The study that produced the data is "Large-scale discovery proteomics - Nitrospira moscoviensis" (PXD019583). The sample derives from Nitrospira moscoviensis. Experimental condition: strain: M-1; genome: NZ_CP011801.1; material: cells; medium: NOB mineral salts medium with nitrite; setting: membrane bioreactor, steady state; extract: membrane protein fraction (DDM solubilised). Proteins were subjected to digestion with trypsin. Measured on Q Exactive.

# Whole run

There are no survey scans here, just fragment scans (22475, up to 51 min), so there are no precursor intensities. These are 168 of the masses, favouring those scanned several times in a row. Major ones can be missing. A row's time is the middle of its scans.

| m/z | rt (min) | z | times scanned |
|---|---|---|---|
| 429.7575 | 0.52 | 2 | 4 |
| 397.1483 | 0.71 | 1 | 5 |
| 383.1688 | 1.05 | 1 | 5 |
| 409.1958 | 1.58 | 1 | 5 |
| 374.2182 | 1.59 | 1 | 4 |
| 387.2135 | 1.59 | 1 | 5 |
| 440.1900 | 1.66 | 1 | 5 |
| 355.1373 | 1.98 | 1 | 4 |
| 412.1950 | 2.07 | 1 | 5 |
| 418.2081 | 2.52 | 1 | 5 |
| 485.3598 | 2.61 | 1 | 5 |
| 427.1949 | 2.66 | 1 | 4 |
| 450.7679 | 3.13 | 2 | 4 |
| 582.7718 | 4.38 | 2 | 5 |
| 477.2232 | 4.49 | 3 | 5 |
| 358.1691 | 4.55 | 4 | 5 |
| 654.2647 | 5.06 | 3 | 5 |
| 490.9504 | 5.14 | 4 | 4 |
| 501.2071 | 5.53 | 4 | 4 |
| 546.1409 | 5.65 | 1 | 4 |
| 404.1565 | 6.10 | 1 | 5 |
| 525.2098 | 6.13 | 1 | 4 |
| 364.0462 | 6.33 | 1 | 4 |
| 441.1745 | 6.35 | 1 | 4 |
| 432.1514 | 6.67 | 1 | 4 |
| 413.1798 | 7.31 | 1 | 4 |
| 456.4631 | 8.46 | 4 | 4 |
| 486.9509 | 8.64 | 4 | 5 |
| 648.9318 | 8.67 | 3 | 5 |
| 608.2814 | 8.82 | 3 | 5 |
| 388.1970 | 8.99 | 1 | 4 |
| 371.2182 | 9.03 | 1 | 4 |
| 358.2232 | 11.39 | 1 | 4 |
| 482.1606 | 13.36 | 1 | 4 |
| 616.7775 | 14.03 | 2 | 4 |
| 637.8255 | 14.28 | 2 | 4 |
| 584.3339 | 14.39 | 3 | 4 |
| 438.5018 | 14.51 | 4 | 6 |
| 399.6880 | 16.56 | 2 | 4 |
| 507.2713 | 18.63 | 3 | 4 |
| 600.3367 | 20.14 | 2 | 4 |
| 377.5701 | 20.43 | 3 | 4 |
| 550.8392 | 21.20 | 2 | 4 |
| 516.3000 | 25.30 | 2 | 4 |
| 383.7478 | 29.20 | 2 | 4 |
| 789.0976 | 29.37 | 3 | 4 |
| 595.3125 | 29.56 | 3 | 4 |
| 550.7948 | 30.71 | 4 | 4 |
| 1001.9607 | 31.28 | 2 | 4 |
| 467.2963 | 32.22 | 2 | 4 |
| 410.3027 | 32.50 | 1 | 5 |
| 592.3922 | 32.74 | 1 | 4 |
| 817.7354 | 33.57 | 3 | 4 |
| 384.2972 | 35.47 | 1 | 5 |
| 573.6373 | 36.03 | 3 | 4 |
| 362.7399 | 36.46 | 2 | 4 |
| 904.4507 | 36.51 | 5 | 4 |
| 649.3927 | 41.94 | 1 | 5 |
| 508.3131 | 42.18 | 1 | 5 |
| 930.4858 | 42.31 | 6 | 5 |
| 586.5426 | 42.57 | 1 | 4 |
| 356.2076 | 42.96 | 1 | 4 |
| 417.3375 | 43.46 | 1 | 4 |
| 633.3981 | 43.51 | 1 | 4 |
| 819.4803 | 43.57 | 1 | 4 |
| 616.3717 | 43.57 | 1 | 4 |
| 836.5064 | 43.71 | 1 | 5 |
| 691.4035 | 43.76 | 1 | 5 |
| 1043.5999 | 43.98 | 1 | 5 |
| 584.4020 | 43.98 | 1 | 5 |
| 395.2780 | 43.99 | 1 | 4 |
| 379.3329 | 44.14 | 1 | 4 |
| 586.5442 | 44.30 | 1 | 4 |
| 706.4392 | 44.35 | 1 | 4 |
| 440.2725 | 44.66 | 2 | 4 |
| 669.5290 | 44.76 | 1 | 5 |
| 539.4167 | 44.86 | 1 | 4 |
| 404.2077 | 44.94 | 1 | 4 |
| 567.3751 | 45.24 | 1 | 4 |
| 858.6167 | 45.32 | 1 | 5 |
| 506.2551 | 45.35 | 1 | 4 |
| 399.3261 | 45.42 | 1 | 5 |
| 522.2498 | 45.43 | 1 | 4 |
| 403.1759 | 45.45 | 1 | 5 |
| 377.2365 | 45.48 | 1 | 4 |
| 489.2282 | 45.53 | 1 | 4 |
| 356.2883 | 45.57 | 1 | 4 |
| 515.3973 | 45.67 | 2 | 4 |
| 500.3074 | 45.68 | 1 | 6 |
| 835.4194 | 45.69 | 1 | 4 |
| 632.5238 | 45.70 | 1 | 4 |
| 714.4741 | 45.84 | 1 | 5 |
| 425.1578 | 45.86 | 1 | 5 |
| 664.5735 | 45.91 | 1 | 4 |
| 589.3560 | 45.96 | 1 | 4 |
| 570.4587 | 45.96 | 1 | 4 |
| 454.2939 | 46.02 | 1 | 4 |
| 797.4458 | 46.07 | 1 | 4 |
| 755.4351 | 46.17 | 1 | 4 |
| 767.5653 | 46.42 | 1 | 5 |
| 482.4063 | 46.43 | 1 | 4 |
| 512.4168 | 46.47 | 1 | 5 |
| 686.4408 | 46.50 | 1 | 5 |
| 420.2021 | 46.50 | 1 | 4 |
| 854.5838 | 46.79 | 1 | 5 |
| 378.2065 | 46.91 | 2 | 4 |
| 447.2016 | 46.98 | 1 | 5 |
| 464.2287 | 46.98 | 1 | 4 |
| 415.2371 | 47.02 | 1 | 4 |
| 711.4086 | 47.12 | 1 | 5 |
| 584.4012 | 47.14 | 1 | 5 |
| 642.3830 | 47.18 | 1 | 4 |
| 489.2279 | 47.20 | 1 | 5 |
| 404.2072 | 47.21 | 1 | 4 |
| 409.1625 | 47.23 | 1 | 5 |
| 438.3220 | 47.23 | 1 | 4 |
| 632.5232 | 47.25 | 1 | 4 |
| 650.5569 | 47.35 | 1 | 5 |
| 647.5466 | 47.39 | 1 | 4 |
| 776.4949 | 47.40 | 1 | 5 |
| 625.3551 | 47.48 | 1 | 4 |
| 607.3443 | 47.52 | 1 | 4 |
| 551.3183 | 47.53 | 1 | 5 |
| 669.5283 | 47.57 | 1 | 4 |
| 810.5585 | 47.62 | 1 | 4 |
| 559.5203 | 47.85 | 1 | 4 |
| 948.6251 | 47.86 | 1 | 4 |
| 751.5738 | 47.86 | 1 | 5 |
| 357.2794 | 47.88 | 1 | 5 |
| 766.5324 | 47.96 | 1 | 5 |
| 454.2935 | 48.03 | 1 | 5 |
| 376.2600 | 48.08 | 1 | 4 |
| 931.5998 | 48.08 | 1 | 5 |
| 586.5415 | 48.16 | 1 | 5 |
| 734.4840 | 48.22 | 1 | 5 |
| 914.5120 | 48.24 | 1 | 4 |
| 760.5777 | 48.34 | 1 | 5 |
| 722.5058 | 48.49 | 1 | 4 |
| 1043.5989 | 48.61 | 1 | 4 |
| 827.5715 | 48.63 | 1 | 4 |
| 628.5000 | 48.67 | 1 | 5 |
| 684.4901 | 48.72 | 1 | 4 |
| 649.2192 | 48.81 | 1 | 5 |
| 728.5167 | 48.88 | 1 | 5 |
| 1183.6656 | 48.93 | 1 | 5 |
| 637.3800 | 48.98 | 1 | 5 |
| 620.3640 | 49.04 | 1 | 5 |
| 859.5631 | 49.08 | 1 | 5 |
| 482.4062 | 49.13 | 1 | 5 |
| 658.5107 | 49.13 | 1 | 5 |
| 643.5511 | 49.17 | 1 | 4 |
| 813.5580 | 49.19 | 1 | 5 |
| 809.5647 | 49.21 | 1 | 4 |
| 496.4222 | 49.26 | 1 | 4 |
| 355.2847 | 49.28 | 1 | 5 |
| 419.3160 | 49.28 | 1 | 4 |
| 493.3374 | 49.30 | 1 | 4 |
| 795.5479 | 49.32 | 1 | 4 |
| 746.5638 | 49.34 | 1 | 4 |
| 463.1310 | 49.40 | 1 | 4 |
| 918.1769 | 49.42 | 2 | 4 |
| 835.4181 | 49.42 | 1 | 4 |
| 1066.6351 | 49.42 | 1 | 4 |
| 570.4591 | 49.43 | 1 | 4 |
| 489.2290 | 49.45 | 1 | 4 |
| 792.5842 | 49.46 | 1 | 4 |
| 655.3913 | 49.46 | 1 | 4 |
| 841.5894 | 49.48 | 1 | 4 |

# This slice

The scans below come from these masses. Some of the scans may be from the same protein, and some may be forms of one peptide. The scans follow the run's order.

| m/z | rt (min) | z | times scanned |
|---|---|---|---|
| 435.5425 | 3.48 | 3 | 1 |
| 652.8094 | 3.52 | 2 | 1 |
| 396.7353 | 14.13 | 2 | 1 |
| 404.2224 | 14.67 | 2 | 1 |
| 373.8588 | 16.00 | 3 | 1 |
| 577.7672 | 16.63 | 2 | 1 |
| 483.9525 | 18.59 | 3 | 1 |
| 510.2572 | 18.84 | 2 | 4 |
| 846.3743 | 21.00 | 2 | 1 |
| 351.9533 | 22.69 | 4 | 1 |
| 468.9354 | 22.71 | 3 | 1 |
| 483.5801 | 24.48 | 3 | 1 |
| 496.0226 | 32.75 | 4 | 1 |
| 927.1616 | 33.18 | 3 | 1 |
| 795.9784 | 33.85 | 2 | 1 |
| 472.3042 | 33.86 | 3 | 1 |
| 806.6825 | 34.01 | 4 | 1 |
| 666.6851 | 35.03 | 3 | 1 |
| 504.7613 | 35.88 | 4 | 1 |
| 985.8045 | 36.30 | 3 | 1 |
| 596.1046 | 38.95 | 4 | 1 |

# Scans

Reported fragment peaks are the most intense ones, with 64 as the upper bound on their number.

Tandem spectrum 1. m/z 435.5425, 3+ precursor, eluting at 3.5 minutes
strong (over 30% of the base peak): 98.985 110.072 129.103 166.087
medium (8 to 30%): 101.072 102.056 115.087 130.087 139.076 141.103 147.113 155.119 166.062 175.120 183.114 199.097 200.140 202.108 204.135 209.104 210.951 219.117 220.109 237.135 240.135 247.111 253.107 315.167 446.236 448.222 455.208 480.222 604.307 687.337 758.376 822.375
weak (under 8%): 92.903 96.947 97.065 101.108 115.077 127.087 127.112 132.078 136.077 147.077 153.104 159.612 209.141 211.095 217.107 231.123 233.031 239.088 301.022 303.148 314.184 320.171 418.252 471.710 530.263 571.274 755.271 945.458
Best candidate: VM[+15.9949]VHAM[+15.9949]GTNQGK
Estimated probability: 0.99
Source protein: Uncharacterized protein (NITMOv2_2506, A0A0K2GDK2)
What each peak is: 147.11 y1; 204.14 y2; 446.24 y4; 604.31 y6; 822.38 y8; 480.22 y9++; 247.11 b2; 129.10 y1-H2O; 130.09 y1-NH3; 314.18 y3-H2O; 315.17 y3-NH3; 758.38 y8-CH4SO; 448.22 y9-CH4SO++; 471.71 y9-NH3++; 183.11 b2-CH4SO; 219.12 a2; 455.21 M[+15.9949]VHA internal; 101.07 Imm-Q; 101.11 Imm-K; 110.07 Imm-H

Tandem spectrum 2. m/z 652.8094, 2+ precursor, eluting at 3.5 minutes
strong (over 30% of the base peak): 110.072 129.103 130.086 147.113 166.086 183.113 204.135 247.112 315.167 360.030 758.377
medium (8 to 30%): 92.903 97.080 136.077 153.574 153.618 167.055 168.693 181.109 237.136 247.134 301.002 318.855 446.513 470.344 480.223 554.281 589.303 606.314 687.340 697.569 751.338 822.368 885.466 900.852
Same neutral mass as scan 1, at another charge and at about the same time. Shared peaks include that scan's b2, y1, y2, y8 and y9++.
Best candidate: VM[+15.9949]VHAM[+15.9949]GTNQGK
Estimated probability: 0.99
Source protein: Uncharacterized protein (NITMOv2_2506, A0A0K2GDK2)
What each peak is: 147.11 y1; 204.14 y2; 751.34 y7; 822.37 y8; 480.22 y9++; 247.11 b2; 554.28 b5; 129.10 y1-H2O; 130.09 y1-NH3; 315.17 y3-NH3; 687.34 y7-CH4SO; 758.38 y8-CH4SO; 183.11 b2-CH4SO; 110.07 Imm-H

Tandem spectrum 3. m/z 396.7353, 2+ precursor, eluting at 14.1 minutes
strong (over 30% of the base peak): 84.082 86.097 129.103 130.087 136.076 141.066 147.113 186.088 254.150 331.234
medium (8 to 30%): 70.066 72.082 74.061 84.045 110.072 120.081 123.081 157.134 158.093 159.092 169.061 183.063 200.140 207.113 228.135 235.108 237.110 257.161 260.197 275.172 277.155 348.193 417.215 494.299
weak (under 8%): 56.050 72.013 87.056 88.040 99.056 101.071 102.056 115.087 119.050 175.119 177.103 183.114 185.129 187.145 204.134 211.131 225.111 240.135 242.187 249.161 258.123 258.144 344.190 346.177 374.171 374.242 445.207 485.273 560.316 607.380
Best candidate: ANIYALK
Estimated probability: 0.99
Source protein: S-methyl-5'-thioadenosine phosphorylase (mtnP, A0A0K2GHH8)
What each peak is: 147.11 y1; 260.20 y2; 331.23 y3; 494.30 y4; 607.38 y5; 186.09 b2; 129.10 y1-H2O; 130.09 y1-NH3; 242.19 y2-H2O; 169.06 b2-NH3; 445.21 b4-NH3; 158.09 a2; 157.13 AL-CO internal; 185.13 AL internal; 200.14 NI-CO internal; 207.11 YA-CO internal; 228.14 NI internal; 235.11 YA internal; 249.16 IY-CO internal; 277.16 IY internal; 348.19 IYA internal; 84.08 Imm-K-NH3; 86.10 Imm-L/I; 87.06 Imm-N; 136.08 Imm-Y

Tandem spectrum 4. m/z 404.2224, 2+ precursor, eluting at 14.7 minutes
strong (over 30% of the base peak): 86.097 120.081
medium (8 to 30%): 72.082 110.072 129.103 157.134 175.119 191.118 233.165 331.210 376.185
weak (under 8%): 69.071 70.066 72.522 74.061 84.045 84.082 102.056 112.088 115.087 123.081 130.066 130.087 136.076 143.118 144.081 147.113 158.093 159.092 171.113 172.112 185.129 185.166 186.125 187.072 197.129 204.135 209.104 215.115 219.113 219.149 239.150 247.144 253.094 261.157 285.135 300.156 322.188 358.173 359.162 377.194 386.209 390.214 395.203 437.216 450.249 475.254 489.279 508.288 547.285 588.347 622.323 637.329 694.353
Best candidate: LGELGYR
Estimated probability: 0.98
Source protein: Uncharacterized protein (NITMOv2_2506, A0A0K2GDK2)
What each peak is: 175.12 y1; 395.20 y3; 508.29 y4; 637.33 y5; 694.35 y6; 171.11 b2; 300.16 b3; 158.09 y1-NH3; 377.19 y3-H2O; 143.12 a2; 84.05 Imm-E-H2O; 86.10 Imm-L/I; 102.06 Imm-E; 112.09 Imm-R-NH3; 136.08 Imm-Y

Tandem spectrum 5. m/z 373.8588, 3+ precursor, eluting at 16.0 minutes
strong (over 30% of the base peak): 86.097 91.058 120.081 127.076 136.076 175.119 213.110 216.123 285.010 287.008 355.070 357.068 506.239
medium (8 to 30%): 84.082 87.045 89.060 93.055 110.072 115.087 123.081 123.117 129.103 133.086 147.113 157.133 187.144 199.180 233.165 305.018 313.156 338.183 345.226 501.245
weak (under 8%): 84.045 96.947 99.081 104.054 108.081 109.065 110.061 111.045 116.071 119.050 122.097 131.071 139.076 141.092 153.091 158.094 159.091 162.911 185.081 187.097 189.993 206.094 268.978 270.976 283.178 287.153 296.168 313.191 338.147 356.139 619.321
Best candidate: FRSDLYYR
Estimated probability: 0.65
Other contenders: something unlisted 0.35
Source protein: Nif-specific regulatory protein NifA (nifA, A0A0K2GIZ6), if the peptide is right
What each peak is: 175.12 y1; 338.18 y2; 501.25 y3; 506.24 b4; 619.32 b5; 158.09 y1-NH3; 287.15 b2-NH3; 86.10 Imm-L/I; 120.08 Imm-F; 136.08 Imm-Y

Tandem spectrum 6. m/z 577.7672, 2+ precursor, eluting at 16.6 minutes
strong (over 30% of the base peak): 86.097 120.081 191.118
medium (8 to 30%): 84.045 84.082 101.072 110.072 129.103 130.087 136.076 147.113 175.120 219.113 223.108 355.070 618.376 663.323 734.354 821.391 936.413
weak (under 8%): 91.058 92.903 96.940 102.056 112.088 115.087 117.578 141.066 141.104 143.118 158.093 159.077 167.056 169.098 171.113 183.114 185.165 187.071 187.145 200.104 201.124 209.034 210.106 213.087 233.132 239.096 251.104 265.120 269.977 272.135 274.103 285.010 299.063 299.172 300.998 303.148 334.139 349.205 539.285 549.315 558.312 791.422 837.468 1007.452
Best candidate: FADSASTWNR
Estimated probability: 0.99
Source protein: Surface antigen D15 (NITMOv2_2994, A0A0K2GEY8)
What each peak is: 175.12 y1; 663.32 y5; 734.35 y6; 821.39 y7; 936.41 y8; 1007.45 y9; 219.11 b2; 334.14 b3; 158.09 y1-NH3; 272.14 y2-NH3; 191.12 a2; 141.07 SA-H2O internal; 159.08 SA internal; 187.07 AD internal; 274.10 ADS internal; 112.09 Imm-R-NH3; 120.08 Imm-F

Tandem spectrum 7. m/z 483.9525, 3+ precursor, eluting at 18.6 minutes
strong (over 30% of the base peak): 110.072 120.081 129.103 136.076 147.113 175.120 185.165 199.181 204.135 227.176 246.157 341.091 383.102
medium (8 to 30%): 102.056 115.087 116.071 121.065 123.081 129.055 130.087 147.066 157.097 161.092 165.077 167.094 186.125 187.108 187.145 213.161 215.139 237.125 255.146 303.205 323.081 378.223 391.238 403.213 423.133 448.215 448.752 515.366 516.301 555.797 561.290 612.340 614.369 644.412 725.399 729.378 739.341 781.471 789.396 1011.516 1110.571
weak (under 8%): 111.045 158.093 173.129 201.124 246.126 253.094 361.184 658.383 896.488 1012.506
Best candidate: LLIVDDHELVRK
Estimated probability: 0.99
Source protein: Transcriptional regulatory protein DevR (DosR) (devR, A0A0K2G7Q0)
What each peak is: 147.11 y1; 515.37 y4; 644.41 y5; 781.47 y6; 391.24 y6++; 896.49 y7; 448.75 y7++; 1011.52 y8; 1110.57 y9; 555.80 y9++; 612.34 y10++; 227.18 b2; 129.10 y1-H2O; 130.09 y1-NH3; 199.18 a2; 102.06 Imm-E; 110.07 Imm-H

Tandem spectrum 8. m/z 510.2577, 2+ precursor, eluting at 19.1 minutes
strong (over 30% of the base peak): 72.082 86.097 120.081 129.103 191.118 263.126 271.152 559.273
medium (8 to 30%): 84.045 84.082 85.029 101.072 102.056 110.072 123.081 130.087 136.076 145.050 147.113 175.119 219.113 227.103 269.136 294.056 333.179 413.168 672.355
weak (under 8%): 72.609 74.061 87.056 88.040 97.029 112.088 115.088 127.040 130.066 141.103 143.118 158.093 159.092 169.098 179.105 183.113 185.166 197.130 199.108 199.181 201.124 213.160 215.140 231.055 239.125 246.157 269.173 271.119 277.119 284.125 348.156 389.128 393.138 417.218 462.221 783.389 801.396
Best candidate: unassigned

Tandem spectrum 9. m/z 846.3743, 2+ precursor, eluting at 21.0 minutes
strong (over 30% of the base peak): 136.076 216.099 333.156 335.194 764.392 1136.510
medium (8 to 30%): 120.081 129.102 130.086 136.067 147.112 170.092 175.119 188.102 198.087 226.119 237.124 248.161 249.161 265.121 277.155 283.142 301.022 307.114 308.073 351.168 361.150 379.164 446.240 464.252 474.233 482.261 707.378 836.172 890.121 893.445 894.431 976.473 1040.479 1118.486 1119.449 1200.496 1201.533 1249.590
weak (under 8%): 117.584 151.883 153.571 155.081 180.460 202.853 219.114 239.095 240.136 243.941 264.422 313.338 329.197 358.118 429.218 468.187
Best candidate: GGTYLC[+57.0215]M[+15.9949]EGPQFSTK
Estimated probability: 0.99
Source protein: S-methyl-5'-thioadenosine phosphorylase (mtnP, A0A0K2GHH8)
What each peak is: 147.11 y1; 248.16 y2; 335.19 y3; 482.26 y4; 707.38 y6; 764.39 y7; 893.45 y8; 1040.48 y9; 1200.50 y10; 216.10 b3; 379.16 b4; 129.10 y1-H2O; 130.09 y1-NH3; 464.25 y4-H2O; 976.47 y9-CH4SO; 1136.51 y10-CH4SO; 1249.59 y11-CH4SO; 198.09 b3-H2O; 361.15 b4-H2O; 474.23 b5-H2O; 188.10 a3; 351.17 a4; 155.08 GP internal; 226.12 PQ internal; 237.12 TY-CO internal; 249.16 YL-CO internal; 265.12 TY internal; 277.16 YL internal; 283.14 GPQ internal; 308.07 C[+57.0215]M[+15.9949] internal; 120.08 Imm-F; 136.08 Imm-Y

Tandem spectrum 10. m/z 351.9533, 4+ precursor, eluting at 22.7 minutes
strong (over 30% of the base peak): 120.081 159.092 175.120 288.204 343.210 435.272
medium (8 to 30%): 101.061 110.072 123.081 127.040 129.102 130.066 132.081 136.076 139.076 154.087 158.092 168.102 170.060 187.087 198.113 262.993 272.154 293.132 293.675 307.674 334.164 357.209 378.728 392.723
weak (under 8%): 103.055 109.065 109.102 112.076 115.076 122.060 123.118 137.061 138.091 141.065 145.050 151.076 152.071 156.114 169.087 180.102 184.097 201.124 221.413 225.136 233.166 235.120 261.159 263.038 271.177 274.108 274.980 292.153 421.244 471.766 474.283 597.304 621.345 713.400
Best candidate: RRTEAVAWFLR
Estimated probability: 0.99
Source protein: Transcriptional regulatory protein DevR (DosR) (devR, A0A0K2G7Q0)
What each peak is: 175.12 y1; 288.20 y2; 435.27 y3; 621.35 y4; 272.15 b4++; 307.67 b5++; 713.40 b6; 357.21 b6++; 392.72 b7++; 158.09 y1-NH3; 271.18 y2-NH3; 597.30 b5-NH3; 233.17 FL-CO internal; 261.16 FL internal; 120.08 Imm-F; 159.09 Imm-W

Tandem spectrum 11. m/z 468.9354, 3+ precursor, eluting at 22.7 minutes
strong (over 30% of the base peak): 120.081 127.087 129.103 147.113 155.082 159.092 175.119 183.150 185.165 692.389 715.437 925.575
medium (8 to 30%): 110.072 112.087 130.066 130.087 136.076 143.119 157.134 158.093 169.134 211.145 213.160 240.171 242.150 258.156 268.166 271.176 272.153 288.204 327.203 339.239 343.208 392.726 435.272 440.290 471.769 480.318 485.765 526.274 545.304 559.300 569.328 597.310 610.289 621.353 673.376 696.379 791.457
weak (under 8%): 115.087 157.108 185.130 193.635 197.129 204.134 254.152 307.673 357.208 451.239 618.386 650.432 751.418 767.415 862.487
Same neutral mass as scan 10, in a different charge state and at about the same time. Shared peaks include scan 10's b4++, b5++, b6++, b7++, y1, y2, y3 and y4.
Best candidate: RRTEAVAWFLR
Estimated probability: 0.99
Source protein: Transcriptional regulatory protein DevR (DosR) (devR, A0A0K2G7Q0)
What each peak is: 175.12 y1; 288.20 y2; 435.27 y3; 621.35 y4; 692.39 y5; 791.46 y6; 862.49 y7; 157.11 b2++; 272.15 b4++; 307.67 b5++; 357.21 b6++; 392.73 b7++; 485.77 b8++; 559.30 b9++; 158.09 y1-NH3; 271.18 y2-NH3; 526.27 b4-NH3; 597.31 b5-NH3; 696.38 b6-NH3; 767.42 b7-NH3; 242.15 AVA internal; 112.09 Imm-R-NH3; 120.08 Imm-F; 159.09 Imm-W

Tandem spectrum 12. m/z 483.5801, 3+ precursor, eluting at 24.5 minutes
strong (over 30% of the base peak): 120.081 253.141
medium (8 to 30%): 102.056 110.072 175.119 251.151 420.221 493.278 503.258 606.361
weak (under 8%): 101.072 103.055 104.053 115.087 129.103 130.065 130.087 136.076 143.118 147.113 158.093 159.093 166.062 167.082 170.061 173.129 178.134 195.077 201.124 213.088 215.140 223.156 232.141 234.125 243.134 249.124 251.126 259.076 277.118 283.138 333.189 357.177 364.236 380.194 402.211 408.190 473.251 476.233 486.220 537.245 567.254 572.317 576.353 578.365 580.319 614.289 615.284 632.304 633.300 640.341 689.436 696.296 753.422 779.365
Best candidate: LHLELFEM[+15.9949]STGR
Estimated probability: 0.99
Source protein: Uncharacterized protein (NITMOv2_2506, A0A0K2GDK2)
What each peak is: 175.12 y1; 232.14 y2; 333.19 y3; 420.22 y4; 567.25 y5; 696.30 y6; 251.15 b2; 364.24 b3; 493.28 b4; 606.36 b5; 158.09 y1-NH3; 402.21 y4-H2O; 503.26 y5-CH4SO; 632.30 y6-CH4SO; 779.37 y7-CH4SO; 223.16 a2; 578.37 a5; 215.14 LE-CO internal; 243.13 LE internal; 249.12 FE-CO internal; 277.12 FE internal; 380.19 HLE internal; 102.06 Imm-E; 104.05 Imm-M; 110.07 Imm-H; 120.08 Imm-F

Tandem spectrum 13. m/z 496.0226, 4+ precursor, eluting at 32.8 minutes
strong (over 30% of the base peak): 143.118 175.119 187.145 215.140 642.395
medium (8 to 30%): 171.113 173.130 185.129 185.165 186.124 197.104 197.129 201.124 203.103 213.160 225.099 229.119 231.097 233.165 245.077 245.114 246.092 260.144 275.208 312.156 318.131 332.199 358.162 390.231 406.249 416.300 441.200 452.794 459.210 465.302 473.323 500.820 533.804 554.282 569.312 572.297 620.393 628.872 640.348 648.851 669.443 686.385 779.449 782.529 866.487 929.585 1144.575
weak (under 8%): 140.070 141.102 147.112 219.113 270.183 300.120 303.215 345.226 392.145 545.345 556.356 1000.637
Best candidate: TLEDLITESLSHPELKR
Estimated probability: 0.99
Source protein: Putative Outer membrane protein TolC (NITMOv2_1475, A0A0K2GBF3)
What each peak is: 175.12 y1; 303.22 y2; 416.30 y3; 545.35 y4; 642.40 y5; 779.45 y6; 390.23 y6++; 866.49 y7; 533.80 y9++; 648.85 y11++; 215.14 b2; 459.21 b4; 572.30 b5; 197.13 b2-H2O; 441.20 b4-H2O; 554.28 b5-H2O; 187.15 a2; 173.13 SL-CO internal; 197.10 SH-CO internal; 201.12 SL internal; 203.10 TE-CO internal; 225.10 SH internal; 229.12 DL internal; 231.10 TE internal; 245.08 ED internal; 300.12 TES-H2O internal; 318.13 TES internal; 358.16 LED internal
Further peaks fit a co-eluting peptide: MNVDEFLAYMKK (3+, m/z 496.91): 147.11 y1; 246.09 b2; 275.21 y2; 406.25 y3; 569.31 y4; 640.35 y5; 1144.58 y9

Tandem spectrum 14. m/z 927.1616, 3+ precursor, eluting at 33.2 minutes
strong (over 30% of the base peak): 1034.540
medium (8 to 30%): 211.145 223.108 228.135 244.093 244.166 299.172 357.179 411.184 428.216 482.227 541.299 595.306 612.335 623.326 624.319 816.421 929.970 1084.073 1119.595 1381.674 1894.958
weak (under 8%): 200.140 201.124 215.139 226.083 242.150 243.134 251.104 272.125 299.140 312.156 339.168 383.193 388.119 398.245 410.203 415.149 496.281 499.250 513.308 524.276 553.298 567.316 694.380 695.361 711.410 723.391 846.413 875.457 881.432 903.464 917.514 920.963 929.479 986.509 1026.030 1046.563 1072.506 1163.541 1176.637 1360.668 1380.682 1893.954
Best candidate: ALENLAVPLPEGESVRVEVSGLQTDR picked at isotope +1
Estimated probability: 0.90
Source protein: Uncharacterized protein (NITMOv2_2506, A0A0K2GDK2)
What each peak is: 875.46 y8; 723.39 y13++; 816.42 y15++; 929.48 y17++; 1034.54 y19++; 1084.07 y20++; 1119.60 y21++; 428.22 b4; 541.30 b5; 612.34 b6; 711.41 b7; 920.96 y17-NH3++; 1026.03 y19-NH3++; 410.20 b4-H2O; 411.18 b4-NH3; 524.28 b5-NH3; 595.31 b6-NH3; 694.38 b7-NH3; 513.31 a5; 200.14 NL-CO internal; 211.15 PL internal; 215.14 LE-CO internal; 226.08 EN-H2O internal; 228.14 NL internal; 242.15 LQ internal; 243.13 LE internal; 244.09 EN internal; 299.17 NLA internal; 339.17 LEN-H2O internal; 357.18 LEN internal

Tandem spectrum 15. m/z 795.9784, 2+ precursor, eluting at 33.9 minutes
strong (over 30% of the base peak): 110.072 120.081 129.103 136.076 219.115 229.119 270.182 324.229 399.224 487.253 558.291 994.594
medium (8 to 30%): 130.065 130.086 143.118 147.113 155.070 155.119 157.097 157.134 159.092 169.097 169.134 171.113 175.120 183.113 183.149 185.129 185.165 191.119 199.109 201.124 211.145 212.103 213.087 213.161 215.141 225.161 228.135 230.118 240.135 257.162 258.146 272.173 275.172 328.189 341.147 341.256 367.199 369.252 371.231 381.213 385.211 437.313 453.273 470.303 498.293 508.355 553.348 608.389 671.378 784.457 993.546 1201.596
Best candidate: VGLVEVPILIAPDQK
Estimated probability: 0.99
Source protein: Uncharacterized protein (NITMOv2_4613, A0A0K2GJ68)
What each peak is: 147.11 y1; 275.17 y2; 487.25 y4; 558.29 y5; 671.38 y6; 784.46 y7; 994.59 y9; 157.10 b2; 270.18 b3; 369.25 b4; 498.29 b5; 130.09 y1-NH3; 257.16 y2-H2O; 258.15 y2-NH3; 129.10 a2; 341.26 a4; 324.23 PIL internal; 328.19 VEV internal; 341.15 PDQ internal; 399.22 GLVE internal; 437.31 PILI internal

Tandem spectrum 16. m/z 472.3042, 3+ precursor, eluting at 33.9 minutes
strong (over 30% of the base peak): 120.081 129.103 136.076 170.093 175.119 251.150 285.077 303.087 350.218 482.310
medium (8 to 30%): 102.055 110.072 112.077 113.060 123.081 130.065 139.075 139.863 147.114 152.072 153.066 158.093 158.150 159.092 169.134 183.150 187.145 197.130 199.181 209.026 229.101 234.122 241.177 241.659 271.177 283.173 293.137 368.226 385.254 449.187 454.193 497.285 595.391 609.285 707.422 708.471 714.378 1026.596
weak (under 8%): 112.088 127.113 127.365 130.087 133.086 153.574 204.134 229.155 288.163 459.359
Best candidate: LHVFPILLPPLR
Estimated probability: 0.99
Source protein: Nif-specific regulatory protein NifA (nifA, A0A0K2GIZ6)
What each peak is: 175.12 y1; 385.25 y3; 482.31 y4; 241.66 y4++; 595.39 y5; 708.47 y6; 251.15 b2; 350.22 b3; 497.29 b4; 707.42 b6; 158.09 y1-NH3; 271.18 y2-NH3; 368.23 y3-NH3; 110.07 Imm-H; 112.09 Imm-R-NH3; 120.08 Imm-F

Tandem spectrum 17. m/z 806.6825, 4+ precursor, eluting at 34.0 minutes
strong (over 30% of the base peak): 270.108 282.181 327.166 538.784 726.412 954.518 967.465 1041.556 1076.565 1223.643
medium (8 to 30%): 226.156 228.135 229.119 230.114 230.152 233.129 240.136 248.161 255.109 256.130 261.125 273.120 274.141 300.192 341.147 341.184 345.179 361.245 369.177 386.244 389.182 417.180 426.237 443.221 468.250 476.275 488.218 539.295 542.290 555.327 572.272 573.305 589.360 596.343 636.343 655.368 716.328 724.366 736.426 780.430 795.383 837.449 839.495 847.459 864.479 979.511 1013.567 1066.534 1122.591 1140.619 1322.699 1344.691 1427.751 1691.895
Best candidate: VISVSAVGSM[+15.9949]KESIKPGDVVFPDQFIDLTK picked at isotope +1
Estimated probability: 0.90
Source protein: S-methyl-5'-thioadenosine phosphorylase (mtnP, A0A0K2GHH8)
What each peak is: 248.16 y2; 361.25 y3; 476.28 y4; 589.36 y5; 736.43 y6; 864.48 y7; 979.51 y8; 1076.57 y9; 538.78 y9++; 1223.64 y10; 1322.70 y11; 837.45 y22+++; 300.19 b3; 1122.59 b22++; 230.15 y2-H2O; 847.46 y7-NH3; 282.18 b3-H2O; 228.14 AVG internal; 256.13 SVS-H2O internal; 270.11 PGD internal; 274.14 SVS internal; 327.17 KES-H2O internal; 341.15 PDQ internal; 345.18 KES internal; 369.18 PGDV internal; 468.25 PGDVV internal; 488.22 FPDQ internal; 716.33 PDQFID internal

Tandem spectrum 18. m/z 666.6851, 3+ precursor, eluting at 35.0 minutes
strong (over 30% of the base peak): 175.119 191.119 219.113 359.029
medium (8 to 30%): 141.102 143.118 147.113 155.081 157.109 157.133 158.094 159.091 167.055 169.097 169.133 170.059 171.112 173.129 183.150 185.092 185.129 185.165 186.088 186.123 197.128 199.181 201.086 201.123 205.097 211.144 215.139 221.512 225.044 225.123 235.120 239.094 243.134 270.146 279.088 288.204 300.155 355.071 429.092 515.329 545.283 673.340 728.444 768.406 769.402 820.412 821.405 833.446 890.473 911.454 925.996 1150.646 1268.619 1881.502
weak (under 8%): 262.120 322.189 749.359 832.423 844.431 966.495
Best candidate: FALELRPGFFFGANQQR
Estimated probability: 0.99
Source protein: Surface antigen D15 (NITMOv2_2994, A0A0K2GEY8)
What each peak is: 175.12 y1; 545.28 y4; 673.34 y6; 820.41 y7; 1268.62 y11; 769.40 y13++; 890.47 y15++; 926.00 y16++; 219.11 b2; 157.11 y1-H2O; 158.09 y1-NH3; 191.12 a2

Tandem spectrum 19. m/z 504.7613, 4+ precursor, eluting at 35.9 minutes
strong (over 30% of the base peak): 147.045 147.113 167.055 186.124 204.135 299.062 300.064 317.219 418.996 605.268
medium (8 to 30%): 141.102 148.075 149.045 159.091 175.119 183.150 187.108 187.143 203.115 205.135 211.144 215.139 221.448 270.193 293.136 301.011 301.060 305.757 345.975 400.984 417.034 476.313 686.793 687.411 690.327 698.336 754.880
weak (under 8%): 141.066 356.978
Best candidate: not identified

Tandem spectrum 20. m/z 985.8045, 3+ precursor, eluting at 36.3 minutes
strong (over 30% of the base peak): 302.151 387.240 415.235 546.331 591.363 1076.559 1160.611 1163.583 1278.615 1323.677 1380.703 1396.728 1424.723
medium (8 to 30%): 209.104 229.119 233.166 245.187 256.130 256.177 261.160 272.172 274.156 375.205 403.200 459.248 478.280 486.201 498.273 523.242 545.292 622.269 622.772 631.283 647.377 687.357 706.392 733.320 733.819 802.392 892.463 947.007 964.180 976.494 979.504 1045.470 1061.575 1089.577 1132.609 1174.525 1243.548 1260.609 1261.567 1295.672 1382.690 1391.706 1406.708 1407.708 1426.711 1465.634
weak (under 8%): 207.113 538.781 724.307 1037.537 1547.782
Best candidate: AHLHLDDQDESFGVIDSPSWDLGFVR
Estimated probability: 0.99
Source protein: Uncharacterized protein (NITMOv2_2506, A0A0K2GDK2)
What each peak is: 478.28 y4; 591.36 y5; 706.39 y6; 892.46 y7; 979.50 y8; 1076.56 y9; 538.78 y9++; 1163.58 y10; 1278.62 y11; 1391.71 y12; 1547.78 y14; 209.10 b2; 459.25 b4; 687.36 b6; 802.39 b7; 1045.47 b9; 523.24 b9++; 1174.53 b10; 1261.57 b11; 631.28 b11++; 1465.63 b13; 733.32 b13++; 256.18 y2-H2O; 1260.61 y11-H2O; 1243.55 b11-H2O; 622.27 b11-H2O++; 622.77 b11-NH3++; 724.31 b13-H2O++; 486.20 PSWD internal; 733.82 b13++ M+1

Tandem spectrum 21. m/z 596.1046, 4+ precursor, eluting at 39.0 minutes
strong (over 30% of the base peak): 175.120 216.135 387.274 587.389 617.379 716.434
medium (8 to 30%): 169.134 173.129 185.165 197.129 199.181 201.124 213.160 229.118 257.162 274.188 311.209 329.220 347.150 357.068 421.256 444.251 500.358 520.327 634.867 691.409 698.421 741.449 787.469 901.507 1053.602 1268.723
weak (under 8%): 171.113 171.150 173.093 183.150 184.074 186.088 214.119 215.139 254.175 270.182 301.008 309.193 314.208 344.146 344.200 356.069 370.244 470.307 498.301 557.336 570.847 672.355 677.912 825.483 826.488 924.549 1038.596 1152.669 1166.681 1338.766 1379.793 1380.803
Best candidate: SKLDLDLVRVELVNAESLLVR
Estimated probability: 0.90
Source protein: Putative Outer membrane protein TolC (NITMOv2_1475, A0A0K2GBF3)
What each peak is: 175.12 y1; 274.19 y2; 387.27 y3; 500.36 y4; 587.39 y5; 716.43 y6; 787.47 y7; 901.51 y8; 216.14 b2; 329.22 b3; 444.25 b4; 557.34 b5; 672.36 b6; 1268.72 b11; 634.87 b11++; 691.41 b12++; 257.16 y2-NH3; 370.24 y3-NH3; 698.42 y6-H2O; 311.21 b3-H2O; 173.13 SL-CO internal; 185.17 LV-CO internal; 186.09 NA internal; 201.12 SL internal; 213.16 LV internal; 214.12 VN internal; 229.12 LD internal; 314.21 SLL internal; 344.15 DLD internal

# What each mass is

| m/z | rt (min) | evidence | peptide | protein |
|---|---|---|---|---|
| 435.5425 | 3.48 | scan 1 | VM[+15.9949]VHAM[+15.9949]GTNQGK | Uncharacterized protein (A0A0K2GDK2) |
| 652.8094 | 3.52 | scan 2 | VM[+15.9949]VHAM[+15.9949]GTNQGK | Uncharacterized protein (A0A0K2GDK2) |
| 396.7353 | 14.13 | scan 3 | ANIYALK | mtnP |
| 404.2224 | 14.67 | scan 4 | LGELGYR | Uncharacterized protein (A0A0K2GDK2) |
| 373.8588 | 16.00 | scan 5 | FRSDLYYR (uncertain) | nifA, if the peptide is right |
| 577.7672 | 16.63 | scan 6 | FADSASTWNR | Surface antigen D15 (A0A0K2GEY8) |
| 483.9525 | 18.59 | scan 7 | LLIVDDHELVRK | devR |
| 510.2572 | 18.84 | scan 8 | unknown | - |
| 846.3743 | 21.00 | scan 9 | GGTYLC[+57.0215]M[+15.9949]EGPQFSTK | mtnP |
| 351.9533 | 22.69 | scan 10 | RRTEAVAWFLR | devR |
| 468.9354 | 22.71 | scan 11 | RRTEAVAWFLR | devR |
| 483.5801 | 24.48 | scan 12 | LHLELFEM[+15.9949]STGR | Uncharacterized protein (A0A0K2GDK2) |
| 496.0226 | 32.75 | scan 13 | TLEDLITESLSHPELKR | Putative Outer membrane protein TolC (A0A0K2GBF3) |
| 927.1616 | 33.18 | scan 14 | ALENLAVPLPEGESVRVEVSGLQTDR picked at isotope +1 | Uncharacterized protein (A0A0K2GDK2) |
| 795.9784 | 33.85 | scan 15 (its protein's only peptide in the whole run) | VGLVEVPILIAPDQK | Uncharacterized protein (A0A0K2GJ68) (rests on one peptide) |
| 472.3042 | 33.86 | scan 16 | LHVFPILLPPLR | nifA |
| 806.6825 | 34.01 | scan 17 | VISVSAVGSM[+15.9949]KESIKPGDVVFPDQFIDLTK picked at isotope +1 | mtnP |
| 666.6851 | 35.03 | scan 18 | FALELRPGFFFGANQQR | Surface antigen D15 (A0A0K2GEY8) |
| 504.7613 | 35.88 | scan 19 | unknown | - |
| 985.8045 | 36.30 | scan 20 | AHLHLDDQDESFGVIDSPSWDLGFVR | Uncharacterized protein (A0A0K2GDK2) |
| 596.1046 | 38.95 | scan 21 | SKLDLDLVRVELVNAESLLVR | Putative Outer membrane protein TolC (A0A0K2GBF3) |

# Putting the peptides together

- Scans 1, 2, 4, 12, 14 and 20: 5 peptides of Uncharacterized protein (NITMOv2_2506, A0A0K2GDK2). These scans cover residues 62-113, 120-126, 140-151 and 185-196 of its 230 residues.
- Scans 3, 9 and 17: 3 peptides of S-methyl-5'-thioadenosine phosphorylase (mtnP, A0A0K2GHH8). These scans cover residues 76-82, 89-118 and 161-175 of its 299 residues.
- Scans 6 and 18: 2 peptides of Surface antigen D15 (NITMOv2_2994, A0A0K2GEY8). These scans cover residues 161-170 and 240-256 of its 403 residues.
- Scans 7, 10 and 11: 2 peptides of Transcriptional regulatory protein DevR (DosR) (devR, A0A0K2G7Q0). These scans cover residues 8-19 and 203-213 of its 224 residues.
- Scans 13 and 21: 2 peptides of Putative Outer membrane protein TolC (NITMOv2_1475, A0A0K2GBF3). These scans cover residues 197-217 and 255-271 of its 453 residues.